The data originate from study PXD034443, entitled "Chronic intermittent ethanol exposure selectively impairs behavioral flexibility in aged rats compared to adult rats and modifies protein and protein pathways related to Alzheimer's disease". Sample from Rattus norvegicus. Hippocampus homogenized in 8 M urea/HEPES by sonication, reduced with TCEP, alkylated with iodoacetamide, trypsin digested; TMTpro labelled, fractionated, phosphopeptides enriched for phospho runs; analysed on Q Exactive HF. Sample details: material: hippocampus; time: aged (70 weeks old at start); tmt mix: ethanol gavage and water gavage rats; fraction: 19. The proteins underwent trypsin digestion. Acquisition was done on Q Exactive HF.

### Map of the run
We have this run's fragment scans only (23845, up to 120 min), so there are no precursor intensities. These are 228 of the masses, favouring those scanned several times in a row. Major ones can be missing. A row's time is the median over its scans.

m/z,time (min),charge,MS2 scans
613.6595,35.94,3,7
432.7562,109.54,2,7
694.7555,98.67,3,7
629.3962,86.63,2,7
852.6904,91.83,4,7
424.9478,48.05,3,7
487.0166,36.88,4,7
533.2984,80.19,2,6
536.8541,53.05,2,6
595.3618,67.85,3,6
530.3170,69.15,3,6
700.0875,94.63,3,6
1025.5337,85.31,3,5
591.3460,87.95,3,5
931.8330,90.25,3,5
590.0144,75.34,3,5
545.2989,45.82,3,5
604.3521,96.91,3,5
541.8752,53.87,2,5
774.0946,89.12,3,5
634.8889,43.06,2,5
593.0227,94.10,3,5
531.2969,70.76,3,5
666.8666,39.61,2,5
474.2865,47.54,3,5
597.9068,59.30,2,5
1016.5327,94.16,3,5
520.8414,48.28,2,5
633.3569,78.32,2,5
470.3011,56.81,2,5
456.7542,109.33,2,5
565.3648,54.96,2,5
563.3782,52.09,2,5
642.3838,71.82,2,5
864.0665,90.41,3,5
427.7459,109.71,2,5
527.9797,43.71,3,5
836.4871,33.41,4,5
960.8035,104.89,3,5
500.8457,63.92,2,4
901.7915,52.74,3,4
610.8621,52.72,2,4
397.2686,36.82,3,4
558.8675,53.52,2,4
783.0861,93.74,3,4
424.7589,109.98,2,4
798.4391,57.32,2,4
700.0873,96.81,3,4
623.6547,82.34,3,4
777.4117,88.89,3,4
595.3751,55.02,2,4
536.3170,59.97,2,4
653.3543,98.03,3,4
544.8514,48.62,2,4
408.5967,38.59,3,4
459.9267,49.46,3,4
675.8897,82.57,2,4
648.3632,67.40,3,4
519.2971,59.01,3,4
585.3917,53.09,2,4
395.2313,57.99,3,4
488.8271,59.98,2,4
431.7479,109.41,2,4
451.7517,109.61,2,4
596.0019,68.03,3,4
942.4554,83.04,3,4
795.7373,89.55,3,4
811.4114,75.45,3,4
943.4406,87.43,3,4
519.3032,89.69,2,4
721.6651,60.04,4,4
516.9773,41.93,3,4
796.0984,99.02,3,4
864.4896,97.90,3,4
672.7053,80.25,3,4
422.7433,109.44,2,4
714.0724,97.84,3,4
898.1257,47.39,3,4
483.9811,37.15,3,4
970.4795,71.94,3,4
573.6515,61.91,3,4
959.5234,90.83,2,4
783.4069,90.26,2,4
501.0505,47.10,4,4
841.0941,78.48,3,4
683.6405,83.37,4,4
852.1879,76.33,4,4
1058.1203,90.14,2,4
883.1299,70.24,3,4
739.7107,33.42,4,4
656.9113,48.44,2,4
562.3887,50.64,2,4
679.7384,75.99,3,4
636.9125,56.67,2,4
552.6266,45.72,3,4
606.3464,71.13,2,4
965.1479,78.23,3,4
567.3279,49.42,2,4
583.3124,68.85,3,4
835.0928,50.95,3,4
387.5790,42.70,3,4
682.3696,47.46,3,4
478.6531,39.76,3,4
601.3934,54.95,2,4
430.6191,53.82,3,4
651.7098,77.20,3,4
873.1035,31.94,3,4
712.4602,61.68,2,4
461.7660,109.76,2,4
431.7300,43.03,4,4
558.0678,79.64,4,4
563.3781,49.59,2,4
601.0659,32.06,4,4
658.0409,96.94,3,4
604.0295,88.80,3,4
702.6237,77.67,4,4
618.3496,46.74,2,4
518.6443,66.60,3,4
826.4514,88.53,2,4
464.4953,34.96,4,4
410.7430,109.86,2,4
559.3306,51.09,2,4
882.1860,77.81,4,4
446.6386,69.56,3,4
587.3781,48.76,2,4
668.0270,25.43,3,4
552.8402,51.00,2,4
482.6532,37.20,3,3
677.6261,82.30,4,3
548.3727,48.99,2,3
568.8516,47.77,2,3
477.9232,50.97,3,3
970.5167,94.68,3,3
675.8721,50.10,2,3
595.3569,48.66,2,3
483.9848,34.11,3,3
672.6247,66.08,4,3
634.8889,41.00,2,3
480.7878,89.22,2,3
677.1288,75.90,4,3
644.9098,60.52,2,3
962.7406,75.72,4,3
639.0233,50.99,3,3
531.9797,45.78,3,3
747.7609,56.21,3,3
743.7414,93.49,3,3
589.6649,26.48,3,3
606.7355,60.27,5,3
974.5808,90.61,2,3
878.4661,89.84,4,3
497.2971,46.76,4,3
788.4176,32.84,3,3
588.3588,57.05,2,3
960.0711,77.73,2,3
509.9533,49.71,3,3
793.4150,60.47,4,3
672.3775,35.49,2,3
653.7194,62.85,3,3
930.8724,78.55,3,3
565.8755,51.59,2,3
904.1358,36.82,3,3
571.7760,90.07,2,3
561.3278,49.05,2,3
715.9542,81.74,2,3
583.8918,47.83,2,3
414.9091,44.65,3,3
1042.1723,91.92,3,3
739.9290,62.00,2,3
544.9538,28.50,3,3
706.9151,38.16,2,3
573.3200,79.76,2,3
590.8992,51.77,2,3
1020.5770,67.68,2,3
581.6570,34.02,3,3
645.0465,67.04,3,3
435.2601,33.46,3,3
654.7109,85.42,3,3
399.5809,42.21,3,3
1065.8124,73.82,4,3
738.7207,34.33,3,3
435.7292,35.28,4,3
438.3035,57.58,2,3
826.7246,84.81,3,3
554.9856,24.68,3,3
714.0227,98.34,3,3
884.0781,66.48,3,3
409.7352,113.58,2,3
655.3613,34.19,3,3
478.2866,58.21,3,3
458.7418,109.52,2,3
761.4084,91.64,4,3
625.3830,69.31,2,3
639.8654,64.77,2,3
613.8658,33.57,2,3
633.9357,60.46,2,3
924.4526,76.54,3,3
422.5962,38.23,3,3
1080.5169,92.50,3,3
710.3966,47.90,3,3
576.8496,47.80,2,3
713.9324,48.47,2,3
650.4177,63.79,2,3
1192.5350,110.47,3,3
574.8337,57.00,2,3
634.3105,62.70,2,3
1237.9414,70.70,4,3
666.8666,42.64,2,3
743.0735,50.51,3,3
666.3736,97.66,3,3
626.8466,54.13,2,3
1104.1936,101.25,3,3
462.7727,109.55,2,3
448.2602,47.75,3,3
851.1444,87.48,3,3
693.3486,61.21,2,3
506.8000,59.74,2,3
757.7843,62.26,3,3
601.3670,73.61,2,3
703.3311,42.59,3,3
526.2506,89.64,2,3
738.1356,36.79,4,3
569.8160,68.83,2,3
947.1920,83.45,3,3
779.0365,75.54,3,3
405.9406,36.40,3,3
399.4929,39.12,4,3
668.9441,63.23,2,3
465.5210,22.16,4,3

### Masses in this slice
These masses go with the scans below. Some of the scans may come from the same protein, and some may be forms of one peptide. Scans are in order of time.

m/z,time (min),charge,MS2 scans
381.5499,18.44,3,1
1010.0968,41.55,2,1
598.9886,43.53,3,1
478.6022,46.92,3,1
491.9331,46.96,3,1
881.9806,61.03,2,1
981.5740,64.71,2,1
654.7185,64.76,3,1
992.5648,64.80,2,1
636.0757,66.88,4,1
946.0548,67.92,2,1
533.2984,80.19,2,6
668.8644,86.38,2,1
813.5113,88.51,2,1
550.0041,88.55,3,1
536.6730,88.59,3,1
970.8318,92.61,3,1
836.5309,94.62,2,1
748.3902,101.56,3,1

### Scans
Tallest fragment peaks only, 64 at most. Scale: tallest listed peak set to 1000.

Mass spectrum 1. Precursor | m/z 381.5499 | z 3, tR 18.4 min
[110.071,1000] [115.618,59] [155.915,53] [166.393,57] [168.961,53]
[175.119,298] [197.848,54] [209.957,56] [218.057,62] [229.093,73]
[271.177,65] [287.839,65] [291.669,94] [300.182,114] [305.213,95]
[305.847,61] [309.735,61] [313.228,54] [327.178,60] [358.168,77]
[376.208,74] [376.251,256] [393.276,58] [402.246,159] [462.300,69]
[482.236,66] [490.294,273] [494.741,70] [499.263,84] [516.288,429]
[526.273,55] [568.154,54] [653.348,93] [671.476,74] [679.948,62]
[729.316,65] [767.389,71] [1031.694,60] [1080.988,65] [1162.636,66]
Putative peptide: (+304.21)-ANHNNIR, fairly confident
From: Rho GTPase-activating protein 44 (Arhgap44, F1LQX4)
Fragment assignments: Imm-H 110.071 | y4 516.288 | y1 175.119 | b2 490.294 | b1 376.251 | y3 402.246 | whole tag 305.213 | y5 653.348 | y4-17 499.263 | internal NN 229.093 | y6 767.389 | a2 462.300 | y2-17 271.177 | y5(2+) 327.178

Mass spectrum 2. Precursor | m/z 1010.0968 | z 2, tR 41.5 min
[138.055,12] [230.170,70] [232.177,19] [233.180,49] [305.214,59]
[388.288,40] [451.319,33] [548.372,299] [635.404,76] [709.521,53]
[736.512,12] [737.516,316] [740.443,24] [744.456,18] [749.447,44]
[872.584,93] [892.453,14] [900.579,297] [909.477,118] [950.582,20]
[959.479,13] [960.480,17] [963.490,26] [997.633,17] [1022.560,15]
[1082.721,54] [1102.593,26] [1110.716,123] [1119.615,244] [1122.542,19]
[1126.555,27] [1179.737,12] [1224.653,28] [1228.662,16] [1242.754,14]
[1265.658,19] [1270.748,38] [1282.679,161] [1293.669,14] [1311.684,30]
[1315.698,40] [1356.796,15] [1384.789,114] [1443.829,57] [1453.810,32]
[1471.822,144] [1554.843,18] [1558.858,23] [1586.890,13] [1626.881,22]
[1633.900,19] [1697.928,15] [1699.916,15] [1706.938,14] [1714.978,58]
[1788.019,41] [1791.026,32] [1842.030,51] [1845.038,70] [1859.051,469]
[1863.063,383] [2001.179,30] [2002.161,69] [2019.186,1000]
Putative peptide: (+304.21)-K(+304.21)YPIC(+57.02)NSPK(+304.21), confident
From: Receptor-type tyrosine-protein phosphatase zeta (Ptprz1, Q62656)
Fragment assignments: precursor 2019.186 | b1 737.516 | y2 548.372 | b2 900.579 | y7 1119.615 | y8 1282.679 | b7 1471.822 | b4 1110.716 | y5 909.477 | b6 1384.789 | a2 872.584 | y3 635.404 | whole tag 305.214 | a7 1443.829 | a4 1082.721 | a1 709.521 | y4 749.447 | b5 1270.748 | y1 451.319 | b7-18 1453.810 | y7-17 1102.593 | y8-17 1265.658 | b3 997.633 | a6 1356.796 | y6 1022.560 | y5-17 892.453 | a5 1242.754

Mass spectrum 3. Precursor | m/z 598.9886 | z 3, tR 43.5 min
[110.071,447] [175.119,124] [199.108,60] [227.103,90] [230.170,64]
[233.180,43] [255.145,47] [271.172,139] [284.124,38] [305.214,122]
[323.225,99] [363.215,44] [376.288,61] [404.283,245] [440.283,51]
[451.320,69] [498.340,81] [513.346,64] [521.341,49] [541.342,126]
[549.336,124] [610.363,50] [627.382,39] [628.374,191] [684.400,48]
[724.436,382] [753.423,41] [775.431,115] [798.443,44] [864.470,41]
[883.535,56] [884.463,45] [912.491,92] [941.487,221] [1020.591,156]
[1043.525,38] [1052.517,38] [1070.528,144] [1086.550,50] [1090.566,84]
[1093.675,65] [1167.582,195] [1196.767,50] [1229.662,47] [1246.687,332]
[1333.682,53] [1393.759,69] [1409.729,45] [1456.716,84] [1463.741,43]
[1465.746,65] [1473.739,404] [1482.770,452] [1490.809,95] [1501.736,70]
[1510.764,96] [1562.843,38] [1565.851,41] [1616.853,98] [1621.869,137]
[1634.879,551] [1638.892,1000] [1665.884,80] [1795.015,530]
Putative peptide: (+304.21)-VHSPEGC(+57.02)PEILPR, confident
From: Plexin-A3 (Plxna3, D3ZPX4)
Fragment assignments: Imm-H 110.071 | y6 724.436 | b1 404.283 | y8 941.487 | y10 1167.582 | b3 628.374 | y9 1070.528 | b2(2+) 271.172 | b2 541.342 | y1 175.119 | whole tag 305.214 | y4 498.340 | a2 513.346 | a1 376.288 | b3-18 610.363 | y2-17 255.145 | y7 884.463 | b4(2+) 363.215 | y5 627.382 | y9-18 1052.517 | internal PEG 284.124

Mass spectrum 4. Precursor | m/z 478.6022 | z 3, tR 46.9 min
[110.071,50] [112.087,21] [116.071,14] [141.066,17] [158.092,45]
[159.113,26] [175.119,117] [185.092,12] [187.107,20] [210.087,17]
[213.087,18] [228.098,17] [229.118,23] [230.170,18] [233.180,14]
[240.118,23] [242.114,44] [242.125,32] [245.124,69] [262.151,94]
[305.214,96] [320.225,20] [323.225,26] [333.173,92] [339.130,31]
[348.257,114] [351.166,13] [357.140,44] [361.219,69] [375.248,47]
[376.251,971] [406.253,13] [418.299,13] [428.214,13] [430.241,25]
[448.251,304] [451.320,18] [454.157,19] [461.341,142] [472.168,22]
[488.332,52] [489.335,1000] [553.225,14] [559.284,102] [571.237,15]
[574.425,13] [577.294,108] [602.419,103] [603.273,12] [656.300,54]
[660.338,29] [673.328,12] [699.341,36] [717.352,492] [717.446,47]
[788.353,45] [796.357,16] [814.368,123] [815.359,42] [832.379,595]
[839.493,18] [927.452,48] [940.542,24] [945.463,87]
Putative peptide: (+304.21)-AIIDGT(-18.01)ESVSR, fairly confident
From: Receptor-type tyrosine-protein phosphatase zeta (Ptprz1, Q62656)
Fragment assignments: b2 489.335 | b1 376.251 | y8 832.379 | y7 717.352 | y4 448.251 | a2 461.341 | y8-18 814.368 | y1 175.119 | a1 348.257 | y5 577.294 | b3 602.419 | y5-18 559.284 | whole tag 305.214 | y2 262.151 | y9 945.463 | y3 361.219 | y2-17 245.124 | y9-18 927.452 | b4 717.446 | y1-17 158.092 | internal GT(-18.01)ES 357.140 | y8-17 815.359 | y7-18 699.341 | y6 660.338 | internal SV-28 159.113 | y4-18 430.241 | internal ID 229.118 | Imm-R-17 112.087 | internal SV 187.107 | internal T(-18.01)E 213.087 | b6-18 839.493 | internal GT(-18.01) 141.066 | a3 574.425 | internal T(-18.01)E-28 185.092

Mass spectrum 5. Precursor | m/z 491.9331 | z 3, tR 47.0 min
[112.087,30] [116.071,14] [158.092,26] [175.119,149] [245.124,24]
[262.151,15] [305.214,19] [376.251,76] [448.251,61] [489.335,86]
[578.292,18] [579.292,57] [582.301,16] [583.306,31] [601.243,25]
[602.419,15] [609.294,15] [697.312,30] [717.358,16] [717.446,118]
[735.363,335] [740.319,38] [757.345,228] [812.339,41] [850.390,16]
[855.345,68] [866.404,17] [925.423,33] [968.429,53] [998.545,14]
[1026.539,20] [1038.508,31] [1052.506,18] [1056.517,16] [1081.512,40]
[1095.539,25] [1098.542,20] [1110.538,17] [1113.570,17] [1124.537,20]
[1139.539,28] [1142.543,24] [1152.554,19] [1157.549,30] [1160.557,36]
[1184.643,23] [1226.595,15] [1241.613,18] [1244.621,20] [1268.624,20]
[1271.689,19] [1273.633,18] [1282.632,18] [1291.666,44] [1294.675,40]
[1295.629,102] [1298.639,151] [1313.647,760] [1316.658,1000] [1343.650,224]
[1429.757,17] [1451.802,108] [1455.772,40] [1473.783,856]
Relative to scan 4, the neutral mass is about 39.99 Da heavier. Recurring here: scan 4's b1, b2, b3, y1, y2 and y4.
Putative peptide: (+304.21)-AIIDGTESVSR plus a sodium ion in place of a proton (+21.982 Da), site not determined, fairly confident
From: Receptor-type tyrosine-protein phosphatase zeta (Ptprz1, Q62656)
Fragment assignments: precursor 1473.783 | y7 735.363 | y1 175.119 | b2 489.335 | b1 376.251 | y8-17 855.345 | y4 448.251 | y9-17 968.429 | y10-17 1081.512 | Imm-R-17 112.087 | y1-17 158.092 | y2-17 245.124 | b7 1026.539 | y10 1098.542 | whole tag 305.214 | b8 1113.570 | y7-18 717.358 | y2 262.151 | b3 602.419 | a7 998.545

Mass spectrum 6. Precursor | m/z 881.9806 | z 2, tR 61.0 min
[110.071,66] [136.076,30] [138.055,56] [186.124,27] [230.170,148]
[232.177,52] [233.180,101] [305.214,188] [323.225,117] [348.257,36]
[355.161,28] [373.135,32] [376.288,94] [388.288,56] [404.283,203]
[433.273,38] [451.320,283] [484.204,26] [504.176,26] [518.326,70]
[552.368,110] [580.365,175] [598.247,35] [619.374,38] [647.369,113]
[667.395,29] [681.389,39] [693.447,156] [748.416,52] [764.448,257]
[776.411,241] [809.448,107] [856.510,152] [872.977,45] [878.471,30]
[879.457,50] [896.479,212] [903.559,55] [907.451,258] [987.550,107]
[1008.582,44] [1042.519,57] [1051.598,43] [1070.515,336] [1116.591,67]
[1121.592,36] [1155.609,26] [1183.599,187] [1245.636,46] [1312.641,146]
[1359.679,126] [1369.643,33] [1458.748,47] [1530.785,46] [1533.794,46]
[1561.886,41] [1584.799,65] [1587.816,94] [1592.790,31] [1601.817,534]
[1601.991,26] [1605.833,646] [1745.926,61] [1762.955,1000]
Putative peptide: (+304.21)-VNEEMYIEK(+304.21), confident
From: a variant or close relative of Calcium-dependent secretion activator 1 (Cadps, Q62717)
Fragment assignments: precursor 1762.955 | b6 1070.515 | y1 451.320 | b5 907.451 | b4 776.411 | b1 404.283 | whole tag 305.214 | b7 1183.599 | y2 580.365 | y3 693.447 | y4 856.510 | b8 1312.641 | y8 1359.679 | b3 647.369 | y5 987.550 | a1 376.288 | b2 518.326 | y6 1116.591 | a6 1042.519 | a4 748.416 | a5 879.457 | y7 1245.636 | precursor-18(2+) 872.977 | a3 619.374 | internal NEE 373.135 | Imm-Y 136.076 | a7 1155.609 | internal NEEM 504.176

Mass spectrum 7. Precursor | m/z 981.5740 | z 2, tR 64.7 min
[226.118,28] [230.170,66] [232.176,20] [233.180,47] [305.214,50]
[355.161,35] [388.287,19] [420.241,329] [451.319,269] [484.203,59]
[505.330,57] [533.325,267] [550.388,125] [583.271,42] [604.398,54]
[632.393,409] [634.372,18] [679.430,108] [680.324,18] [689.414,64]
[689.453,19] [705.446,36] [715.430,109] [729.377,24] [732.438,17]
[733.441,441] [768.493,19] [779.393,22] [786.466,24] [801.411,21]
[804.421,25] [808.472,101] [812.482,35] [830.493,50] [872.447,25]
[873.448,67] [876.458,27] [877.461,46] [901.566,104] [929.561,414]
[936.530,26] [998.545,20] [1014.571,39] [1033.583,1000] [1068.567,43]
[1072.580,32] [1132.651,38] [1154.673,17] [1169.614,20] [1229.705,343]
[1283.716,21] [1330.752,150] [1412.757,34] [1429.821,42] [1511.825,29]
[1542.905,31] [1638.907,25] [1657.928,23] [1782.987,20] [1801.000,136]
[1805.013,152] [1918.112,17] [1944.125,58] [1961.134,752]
Putative peptide: (+304.21)-DIVTPVPQEEVK(+304.21), confident
From: Calcium-dependent secretion activator 1 (Cadps, Q62717)
Fragment assignments: y6 1033.583 | b4 733.441 | b6 929.561 | b3 632.393 | y8 1229.705 | b1 420.241 | y1 451.319 | b2 533.325 | y9 1330.752 | y2 550.388 | b4-18 715.430 | y3 679.430 | a6 901.566 | y4 808.472 | internal PQEE 484.203 | a2 505.330 | a3 604.398 | whole tag 305.214 | b5 830.493 | internal PQEEV 583.271 | y10 1429.821 | y7 1132.651 | a4 705.446 | internal PQE 355.161 | b5-18 812.482 | b10 1412.757 | y11 1542.905 | b11 1511.825 | internal PQ 226.118 | y5 936.530 | b9 1283.716 | internal PVPQEE 680.324 | b8 1154.673

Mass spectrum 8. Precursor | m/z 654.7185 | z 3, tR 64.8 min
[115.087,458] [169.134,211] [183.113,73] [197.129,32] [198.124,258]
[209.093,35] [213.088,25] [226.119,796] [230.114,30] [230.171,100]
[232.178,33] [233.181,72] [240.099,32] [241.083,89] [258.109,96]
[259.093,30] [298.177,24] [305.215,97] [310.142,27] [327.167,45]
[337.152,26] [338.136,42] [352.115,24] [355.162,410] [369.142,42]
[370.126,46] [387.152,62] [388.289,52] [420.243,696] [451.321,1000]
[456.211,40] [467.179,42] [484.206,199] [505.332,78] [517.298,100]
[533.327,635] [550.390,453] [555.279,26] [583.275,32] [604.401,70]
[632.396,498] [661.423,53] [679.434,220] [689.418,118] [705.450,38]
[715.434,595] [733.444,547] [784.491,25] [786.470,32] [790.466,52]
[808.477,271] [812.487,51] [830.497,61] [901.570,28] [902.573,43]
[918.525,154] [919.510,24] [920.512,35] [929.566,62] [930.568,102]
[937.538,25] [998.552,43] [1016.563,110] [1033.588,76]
Same neutral mass as scan 7, at another charge and at about the same time. Recurring here: scan 7's b4, b5, b6, y1, y2, y3, y4 and y6.
Putative peptide: (+304.21)-DIVTPVPQEEVK(+304.21), confident
From: Calcium-dependent secretion activator 1 (Cadps, Q62717)
Fragment assignments: y1 451.321 | internal PQ 226.119 | b1 420.243 | b2 533.327 | b4-18 715.434 | b4 733.444 | b3 632.396 | y2 550.390 | internal PQE 355.162 | y4 808.477 | internal PQ-28 198.124 | y3 679.434 | internal PV-28 169.134 | internal PQEE 484.206 | y5-18 918.525 | y6-17 1016.563 | y6(2+) 517.298 | whole tag 305.215 | internal QE 258.109 | internal EE-18 241.083 | a2 505.332 | y6 1033.588 | a3 604.401 | b6 929.566 | internal QEE 387.152 | b5 830.497 | y3-18 661.423 | y4-18 790.466 | b5-18 812.487 | internal QEE-18 369.142 | a4 705.450 | internal QE-18 240.099 | internal PV 197.129 | internal PQEEV 583.275 | internal EE 259.093 | internal QE-28 230.114 | a6 901.570 | internal PQE-18 337.152 | y5-17 919.510 | internal VTP 298.177

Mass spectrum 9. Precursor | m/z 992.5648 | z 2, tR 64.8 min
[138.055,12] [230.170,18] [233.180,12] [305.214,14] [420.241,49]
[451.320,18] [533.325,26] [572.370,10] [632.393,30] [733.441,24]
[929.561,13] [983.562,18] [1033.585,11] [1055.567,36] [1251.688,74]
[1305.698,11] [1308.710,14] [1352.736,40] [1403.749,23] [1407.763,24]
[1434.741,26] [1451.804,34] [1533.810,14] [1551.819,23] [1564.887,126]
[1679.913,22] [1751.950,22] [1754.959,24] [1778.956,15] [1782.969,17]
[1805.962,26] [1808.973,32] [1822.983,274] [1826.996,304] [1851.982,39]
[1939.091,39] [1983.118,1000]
Compared with scan 8, the neutral mass is about 21.98 Da heavier. Shared peaks include scan 8's b1, b2, b3, b4, b6 and y1. Moved by the same mass: that scan's y6 to 1055.567.
Putative peptide: (+304.21)-DIVTPVPQEEVK(+304.21) + a sodium ion in place of a proton (+21.982 Da) (site open), fairly confident
From: Calcium-dependent secretion activator 1 (Cadps, Q62717)
Fragment assignments: y11 1564.887 | y8 1251.688 | b1 420.241 | y9 1352.736 | y6 1055.567 | y10 1451.804 | b3 632.393 | b2 533.325 | b10 1434.741 | b4 733.441 | y1 451.320 | precursor-18(2+) 983.562 | b11 1533.810 | whole tag 305.214 | b6 929.561 | b9 1305.698

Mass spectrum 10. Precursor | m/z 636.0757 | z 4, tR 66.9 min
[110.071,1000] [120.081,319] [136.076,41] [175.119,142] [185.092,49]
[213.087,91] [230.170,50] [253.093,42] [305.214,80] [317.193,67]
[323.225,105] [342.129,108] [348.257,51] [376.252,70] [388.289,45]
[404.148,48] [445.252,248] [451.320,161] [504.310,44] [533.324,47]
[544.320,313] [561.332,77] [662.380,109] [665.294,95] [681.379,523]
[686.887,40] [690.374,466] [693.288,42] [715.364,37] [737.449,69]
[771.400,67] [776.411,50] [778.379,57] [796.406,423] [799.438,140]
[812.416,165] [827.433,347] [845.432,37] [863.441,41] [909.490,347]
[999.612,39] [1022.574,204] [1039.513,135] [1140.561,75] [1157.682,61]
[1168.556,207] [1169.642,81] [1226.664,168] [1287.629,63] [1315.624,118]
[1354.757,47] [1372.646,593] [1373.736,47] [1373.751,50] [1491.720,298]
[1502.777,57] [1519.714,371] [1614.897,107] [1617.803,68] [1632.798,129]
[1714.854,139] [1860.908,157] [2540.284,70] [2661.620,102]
Putative peptide: (+304.21)-AQGEHPDEFGFLLDHVQAAR, confident
From: Plexin-A3 (Plxna3, D3ZPX4)
Fragment assignments: Imm-H 110.071 | b10 1372.646 | y6 681.379 | b4 690.374 | y7 796.406 | b11 1519.714 | y8 909.490 | b5 827.433 | Imm-F 120.081 | y5 544.320 | a11 1491.720 | y4 445.252 | b8 1168.556 | y9 1022.574 | y11 1226.664 | b14 1860.908 | y1 175.119 | a5 799.438 | y15 1714.854 | b7 1039.513 | b12 1632.798 | b9 1315.624 | a4 662.380 | internal PDE 342.129 | internal PD 213.087 | y10 1169.642 | whole tag 305.214 | b3 561.332 | a8 1140.561 | b1 376.252 | y14 1617.803 | y3 317.193 | a9 1287.629 | y13 1502.777 | a1 348.257 | internal PD-28 185.092 | y12 1373.736 | b2 504.310 | internal PDEFGF 693.288 | internal DH 253.093

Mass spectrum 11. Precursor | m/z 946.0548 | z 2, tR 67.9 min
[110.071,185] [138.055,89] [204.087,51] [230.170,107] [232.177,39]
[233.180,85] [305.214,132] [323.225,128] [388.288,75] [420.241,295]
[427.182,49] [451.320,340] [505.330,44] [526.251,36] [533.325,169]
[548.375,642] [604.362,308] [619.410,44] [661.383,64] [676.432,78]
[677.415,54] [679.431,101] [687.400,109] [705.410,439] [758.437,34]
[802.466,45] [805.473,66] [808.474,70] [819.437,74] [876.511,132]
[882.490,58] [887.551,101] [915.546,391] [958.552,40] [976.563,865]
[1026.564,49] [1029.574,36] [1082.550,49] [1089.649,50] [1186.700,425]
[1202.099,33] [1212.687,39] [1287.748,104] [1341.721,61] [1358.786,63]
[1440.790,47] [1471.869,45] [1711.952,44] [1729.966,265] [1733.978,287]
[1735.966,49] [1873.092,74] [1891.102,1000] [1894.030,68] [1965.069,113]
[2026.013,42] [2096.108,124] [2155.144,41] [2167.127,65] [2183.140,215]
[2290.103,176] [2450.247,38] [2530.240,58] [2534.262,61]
Putative peptide: (+304.21)-DIATPIPAEEVK(+304.21), confident
From: a variant or close relative of Calcium-dependent secretion activator 1 (Cadps, Q62717)
Fragment assignments: precursor 1891.102 | y6 976.563 | b4 705.410 | y8 1186.700 | b6 915.546 | y1 451.320 | b3 604.362 | b1 420.241 | b2 533.325 | whole tag 305.214 | b4-18 687.400 | y9 1287.748 | y3 679.431 | a6 887.551 | y4 808.474 | y10 1358.786 | b10 1341.721 | a4 677.415 | y7 1089.649 | internal PAEE 427.182 | b11 1440.790 | b5 802.466 | y11 1471.869 | a2 505.330 | y6-18 958.552 | b9 1212.687 | internal PAEEV 526.251

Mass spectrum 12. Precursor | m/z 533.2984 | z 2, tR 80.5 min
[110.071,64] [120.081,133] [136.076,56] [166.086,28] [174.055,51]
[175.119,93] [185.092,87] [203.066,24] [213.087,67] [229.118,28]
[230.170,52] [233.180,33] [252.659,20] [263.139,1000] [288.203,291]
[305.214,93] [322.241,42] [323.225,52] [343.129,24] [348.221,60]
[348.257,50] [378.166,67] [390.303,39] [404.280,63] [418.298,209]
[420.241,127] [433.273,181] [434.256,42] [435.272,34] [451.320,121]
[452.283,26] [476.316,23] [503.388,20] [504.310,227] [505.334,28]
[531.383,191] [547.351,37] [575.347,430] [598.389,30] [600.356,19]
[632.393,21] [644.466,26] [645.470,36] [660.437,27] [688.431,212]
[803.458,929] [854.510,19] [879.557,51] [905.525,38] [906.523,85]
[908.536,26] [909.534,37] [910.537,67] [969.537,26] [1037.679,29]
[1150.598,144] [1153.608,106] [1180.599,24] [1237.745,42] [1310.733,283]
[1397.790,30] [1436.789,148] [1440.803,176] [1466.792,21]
Putative peptide: (+304.21)-QAALDPF, confident
From: Receptor-type tyrosine-protein phosphatase zeta (Ptprz1, Q62656)
Fragment assignments: y2 263.139 | b5 803.458 | b3 575.347 | b2 504.310 | b4 688.431 | b1 433.273 | Imm-F 120.081 | whole tag 305.214 | internal DP-28 185.092 | y3 378.166 | internal DP 213.087 | a3 547.351 | y1 166.086 | internal LD 229.118 | a4 660.437 | a2 476.316

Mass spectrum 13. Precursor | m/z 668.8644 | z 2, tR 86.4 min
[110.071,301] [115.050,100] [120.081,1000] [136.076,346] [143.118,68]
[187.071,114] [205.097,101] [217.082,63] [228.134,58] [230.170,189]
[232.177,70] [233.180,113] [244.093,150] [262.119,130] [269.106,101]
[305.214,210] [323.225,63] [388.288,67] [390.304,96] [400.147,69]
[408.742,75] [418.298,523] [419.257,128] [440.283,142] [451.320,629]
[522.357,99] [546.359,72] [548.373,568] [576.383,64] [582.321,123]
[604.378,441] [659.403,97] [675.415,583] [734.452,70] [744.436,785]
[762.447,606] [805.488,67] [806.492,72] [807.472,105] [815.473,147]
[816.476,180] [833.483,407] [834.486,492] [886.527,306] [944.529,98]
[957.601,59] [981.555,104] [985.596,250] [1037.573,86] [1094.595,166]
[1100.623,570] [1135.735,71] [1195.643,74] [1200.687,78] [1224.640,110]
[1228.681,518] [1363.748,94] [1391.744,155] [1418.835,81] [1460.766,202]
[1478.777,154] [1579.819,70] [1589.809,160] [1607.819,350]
Putative peptide: not identified

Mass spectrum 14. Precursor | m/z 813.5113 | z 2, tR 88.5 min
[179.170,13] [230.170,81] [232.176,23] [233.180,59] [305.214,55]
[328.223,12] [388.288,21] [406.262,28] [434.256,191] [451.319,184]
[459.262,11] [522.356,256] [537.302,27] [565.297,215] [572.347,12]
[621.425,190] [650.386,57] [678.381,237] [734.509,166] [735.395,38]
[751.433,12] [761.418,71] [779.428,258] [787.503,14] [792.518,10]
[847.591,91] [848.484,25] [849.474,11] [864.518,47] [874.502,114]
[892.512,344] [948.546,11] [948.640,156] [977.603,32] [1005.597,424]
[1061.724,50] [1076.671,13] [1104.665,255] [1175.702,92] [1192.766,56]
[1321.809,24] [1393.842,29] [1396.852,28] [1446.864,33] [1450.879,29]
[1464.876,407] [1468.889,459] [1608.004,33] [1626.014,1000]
Putative peptide: (+304.21)-EMITLLVAK(+304.21), confident
From: Calcium-dependent secretion activator 1 (Cadps, Q62717)
Fragment assignments: precursor 1626.014 | b6 1005.597 | b5 892.512 | b4 779.428 | y2 522.356 | b7 1104.665 | b3 678.381 | b2 565.297 | b1 434.256 | y3 621.425 | y1 451.319 | y4 734.509 | y6 948.640 | b5-18 874.502 | b8 1175.702 | y5 847.591 | b4-18 761.418 | a3 650.386 | y8 1192.766 | whole tag 305.214 | y7 1061.724 | a5 864.518 | a6 977.603 | a1 406.262 | a2 537.302 | a7 1076.671 | a4 751.433 | internal ITL 328.223 | internal MITL 459.262

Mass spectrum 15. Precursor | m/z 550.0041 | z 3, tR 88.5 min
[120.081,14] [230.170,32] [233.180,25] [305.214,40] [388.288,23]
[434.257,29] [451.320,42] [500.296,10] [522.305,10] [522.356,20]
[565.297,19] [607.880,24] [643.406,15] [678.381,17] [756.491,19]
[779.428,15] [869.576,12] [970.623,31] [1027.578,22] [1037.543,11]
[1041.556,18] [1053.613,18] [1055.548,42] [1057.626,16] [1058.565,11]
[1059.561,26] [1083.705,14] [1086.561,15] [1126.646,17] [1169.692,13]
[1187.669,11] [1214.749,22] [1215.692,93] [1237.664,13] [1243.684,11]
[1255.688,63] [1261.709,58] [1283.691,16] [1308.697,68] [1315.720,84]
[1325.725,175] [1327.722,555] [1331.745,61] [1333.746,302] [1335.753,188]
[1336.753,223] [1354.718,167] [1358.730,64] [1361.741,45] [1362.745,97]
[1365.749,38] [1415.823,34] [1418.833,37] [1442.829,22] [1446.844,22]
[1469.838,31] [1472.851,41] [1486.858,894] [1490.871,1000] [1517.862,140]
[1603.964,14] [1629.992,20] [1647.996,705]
Putative peptide: unidentified

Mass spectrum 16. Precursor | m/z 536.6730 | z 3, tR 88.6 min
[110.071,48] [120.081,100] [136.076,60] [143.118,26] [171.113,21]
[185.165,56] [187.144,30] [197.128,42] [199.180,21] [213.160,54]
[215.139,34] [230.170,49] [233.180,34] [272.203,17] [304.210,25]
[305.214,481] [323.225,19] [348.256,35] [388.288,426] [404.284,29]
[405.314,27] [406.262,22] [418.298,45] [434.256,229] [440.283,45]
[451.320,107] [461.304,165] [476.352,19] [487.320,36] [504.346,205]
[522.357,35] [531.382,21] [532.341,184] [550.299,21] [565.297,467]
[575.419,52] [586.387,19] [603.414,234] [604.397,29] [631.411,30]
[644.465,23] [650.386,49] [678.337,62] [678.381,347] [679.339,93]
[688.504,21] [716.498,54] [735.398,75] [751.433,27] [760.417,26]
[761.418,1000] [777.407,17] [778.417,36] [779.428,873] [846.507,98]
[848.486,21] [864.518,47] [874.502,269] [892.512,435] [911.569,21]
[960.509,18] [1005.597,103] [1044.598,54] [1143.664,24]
Putative peptide: no confident match

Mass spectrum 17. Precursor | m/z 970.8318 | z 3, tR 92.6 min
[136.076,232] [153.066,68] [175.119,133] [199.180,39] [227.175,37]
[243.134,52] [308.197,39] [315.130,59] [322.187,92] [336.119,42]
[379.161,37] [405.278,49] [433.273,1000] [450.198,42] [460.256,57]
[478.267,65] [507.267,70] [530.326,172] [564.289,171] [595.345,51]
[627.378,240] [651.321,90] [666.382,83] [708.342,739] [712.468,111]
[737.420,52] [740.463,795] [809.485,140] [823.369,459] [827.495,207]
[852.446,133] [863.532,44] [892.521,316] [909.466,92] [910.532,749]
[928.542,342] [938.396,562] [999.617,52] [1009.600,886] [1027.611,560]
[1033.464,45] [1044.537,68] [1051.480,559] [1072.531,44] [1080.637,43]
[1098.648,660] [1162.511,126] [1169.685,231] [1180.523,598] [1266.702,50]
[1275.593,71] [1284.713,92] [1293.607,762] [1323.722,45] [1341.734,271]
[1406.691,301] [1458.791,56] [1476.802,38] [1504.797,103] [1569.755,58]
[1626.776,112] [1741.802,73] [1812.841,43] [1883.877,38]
Putative peptide: (+304.21)-QPPLSTVAADGYILELDDGSGGQFR, confident
From: Tripartite motif-containing 9 (Trim9, A0A8I5XWL7)
Fragment assignments: b1 433.273 | b7-18 1009.600 | b4 740.463 | y12 1293.607 | b6-18 910.532 | y7 708.342 | b8 1098.648 | y11 1180.523 | y9 938.396 | b7 1027.611 | y10 1051.480 | y8 823.369 | b6 928.542 | y13 1406.691 | b11 1341.734 | b3 627.378 | Imm-Y 136.076 | b9 1169.685 | b5 827.495 | b2 530.326 | y5 564.289 | b5-18 809.485 | y1 175.119 | y11-18 1162.511 | y15 1626.776 | a4 712.468 | b12 1504.797 | y2 322.187 | b10 1284.713 | y6 651.321 | y16 1741.802 | y12-18 1275.593 | y4 507.267 | internal AADG 315.130 | y14 1569.755 | internal LE 243.134 | a7 999.617 | internal PPLSTV 595.345 | b10-18 1266.702 | a1 405.278 | b11-18 1323.722 | y10-18 1033.464 | y17 1812.841 | b8-18 1080.637 | internal DGY 336.119 | internal PPL 308.197 | internal IL-28 199.180 | y18 1883.877 | a12 1476.802 | internal IL 227.175

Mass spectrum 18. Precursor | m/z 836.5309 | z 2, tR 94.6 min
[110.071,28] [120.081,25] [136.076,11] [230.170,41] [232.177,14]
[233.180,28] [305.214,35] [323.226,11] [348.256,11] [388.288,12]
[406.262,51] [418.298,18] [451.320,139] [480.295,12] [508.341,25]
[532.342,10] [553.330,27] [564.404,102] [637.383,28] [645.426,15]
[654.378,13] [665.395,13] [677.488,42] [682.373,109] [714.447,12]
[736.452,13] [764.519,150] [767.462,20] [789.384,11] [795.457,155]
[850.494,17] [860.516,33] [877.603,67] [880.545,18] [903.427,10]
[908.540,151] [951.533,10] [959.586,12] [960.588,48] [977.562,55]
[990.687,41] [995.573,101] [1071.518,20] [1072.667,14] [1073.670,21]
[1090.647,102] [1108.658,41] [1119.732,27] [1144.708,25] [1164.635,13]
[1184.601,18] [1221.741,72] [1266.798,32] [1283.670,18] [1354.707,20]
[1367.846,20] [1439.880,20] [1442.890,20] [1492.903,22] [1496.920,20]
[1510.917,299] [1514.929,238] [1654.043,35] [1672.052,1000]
Putative peptide: (+304.21)-TFELISIIK(+304.21), confident
From: Receptor-type tyrosine-protein phosphatase zeta (Ptprz1, Q62656)
Fragment assignments: precursor 1672.052 | b4 795.457 | b5 908.540 | y4 764.519 | y1 451.320 | b3 682.373 | b7-18 1090.647 | y2 564.404 | b6 995.573 | b8 1221.741 | y5 877.603 | b6-18 977.562 | b1 406.262 | y3 677.488 | b7 1108.658 | y6 990.687 | whole tag 305.214 | y8 1266.798 | b2 553.330 | y7 1119.732 | Imm-F 120.081 | a4 767.462 | a5 880.545 | a3 654.378
Likely interfering peptide: (+304.21)-INISQVIAVVGQQNVEGK(+304.21) (3+, m/z 835.49): y2 508.341 | b2 532.342 | y3 637.383 | b3 645.426 | y4 736.452 | y5 850.494 | b5 860.516 | b6 959.586 | b7 1072.667

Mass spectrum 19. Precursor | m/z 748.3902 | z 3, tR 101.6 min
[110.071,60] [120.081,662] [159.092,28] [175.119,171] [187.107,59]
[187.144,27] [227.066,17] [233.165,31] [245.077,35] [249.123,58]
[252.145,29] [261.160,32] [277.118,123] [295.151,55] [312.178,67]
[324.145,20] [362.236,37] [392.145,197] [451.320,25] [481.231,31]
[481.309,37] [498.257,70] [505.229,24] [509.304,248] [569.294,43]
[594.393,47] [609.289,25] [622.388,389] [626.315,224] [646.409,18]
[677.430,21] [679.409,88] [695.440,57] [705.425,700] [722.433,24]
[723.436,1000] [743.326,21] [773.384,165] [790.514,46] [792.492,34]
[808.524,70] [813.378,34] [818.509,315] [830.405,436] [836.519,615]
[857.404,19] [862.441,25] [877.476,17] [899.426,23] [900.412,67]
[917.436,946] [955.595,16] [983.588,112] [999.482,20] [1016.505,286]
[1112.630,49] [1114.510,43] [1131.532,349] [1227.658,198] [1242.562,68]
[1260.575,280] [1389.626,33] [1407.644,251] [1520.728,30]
Putative peptide: (+304.21)-GFLTIFEDVSGFGAWHR, confident
From: Anillin, actin binding protein (Anln, A0A8I6AE50)
Fragment assignments: b4 723.436 | y8 917.436 | b4-18 705.425 | Imm-F 120.081 | b5 836.519 | y7 830.405 | b3 622.388 | y10 1131.532 | b5-18 818.509 | y9 1016.505 | y11 1260.575 | y12 1407.644 | b2 509.304 | y5 626.315 | b8 1227.658 | internal FED 392.145 | y1 175.119 | y6 773.384 | internal FE 277.118 | b6 983.588 | a5 808.524 | y3 498.257 | y11-18 1242.562 | y8-17 900.412 | y2 312.178 | Imm-H 110.071 | internal VS 187.107 | internal FE-28 249.123 | a4 695.440 | y2-17 295.151 | b7 1112.630 | a3 594.393 | y4 569.294 | y10-17 1114.510 | a2 481.309 | b1 362.236 | internal ED 245.077 | y7-17 813.378 | y12-18 1389.626 | internal FL 261.160 | y3-17 481.231 | internal FL-28 233.165 | y13 1520.728 | Imm-W 159.092 | y5-17 609.289 | internal IFED 505.229 | y8-18 899.426 | internal WH 324.145 | y9-17 999.482 | internal ED-18 227.066 | a6 955.595

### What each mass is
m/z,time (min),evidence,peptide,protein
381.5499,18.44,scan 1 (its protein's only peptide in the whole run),(+304.21)-ANHNNIR,Arhgap44 (rests on one peptide)
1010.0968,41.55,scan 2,(+304.21)-K(+304.21)YPIC(+57.02)NSPK(+304.21),Ptprz1
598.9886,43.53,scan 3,(+304.21)-VHSPEGC(+57.02)PEILPR,Plxna3
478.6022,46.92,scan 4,(+304.21)-AIIDGT(-18.01)ESVSR,Ptprz1
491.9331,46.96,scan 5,(+304.21)-AIIDGTESVSR with a sodium ion in place of a proton (+21.982 Da); the site is not settled,Ptprz1
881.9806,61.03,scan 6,(+304.21)-VNEEMYIEK(+304.21),a variant or close relative of Cadps
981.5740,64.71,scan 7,(+304.21)-DIVTPVPQEEVK(+304.21),Cadps
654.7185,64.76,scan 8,(+304.21)-DIVTPVPQEEVK(+304.21),Cadps
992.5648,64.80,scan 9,(+304.21)-DIVTPVPQEEVK(+304.21) with a sodium ion in place of a proton (+21.982 Da); the site is not settled,Cadps
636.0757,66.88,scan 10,(+304.21)-AQGEHPDEFGFLLDHVQAAR,Plxna3
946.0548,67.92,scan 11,(+304.21)-DIATPIPAEEVK(+304.21),a variant or close relative of Cadps
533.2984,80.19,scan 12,(+304.21)-QAALDPF,Ptprz1
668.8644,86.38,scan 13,unknown,-
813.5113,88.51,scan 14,(+304.21)-EMITLLVAK(+304.21),Cadps
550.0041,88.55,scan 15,unknown,-
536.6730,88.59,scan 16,unknown,-
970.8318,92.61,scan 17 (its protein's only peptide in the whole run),(+304.21)-QPPLSTVAADGYILELDDGSGGQFR,Trim9 (rests on one peptide)
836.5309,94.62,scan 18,(+304.21)-TFELISIIK(+304.21),Ptprz1
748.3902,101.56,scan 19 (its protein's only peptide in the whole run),(+304.21)-GFLTIFEDVSGFGAWHR,Anln (rests on one peptide)

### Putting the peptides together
- Scans 2, 4, 5, 12 and 18: 4 peptides of Receptor-type tyrosine-protein phosphatase zeta (Ptprz1, Q62656). These scans cover residues 52-60, 195-205, 209-215 and 2202-2210 of its 2316 residues.
- Scans 3 and 10: 2 peptides of Plexin-A3 (Plxna3, D3ZPX4). These scans cover residues 678-690 and 1094-1113 of its 1872 residues.
- Scans 6, 7, 8, 9, 11 and 14: 4 peptides of Calcium-dependent secretion activator 1 (Cadps, Q62717) or of its close relatives.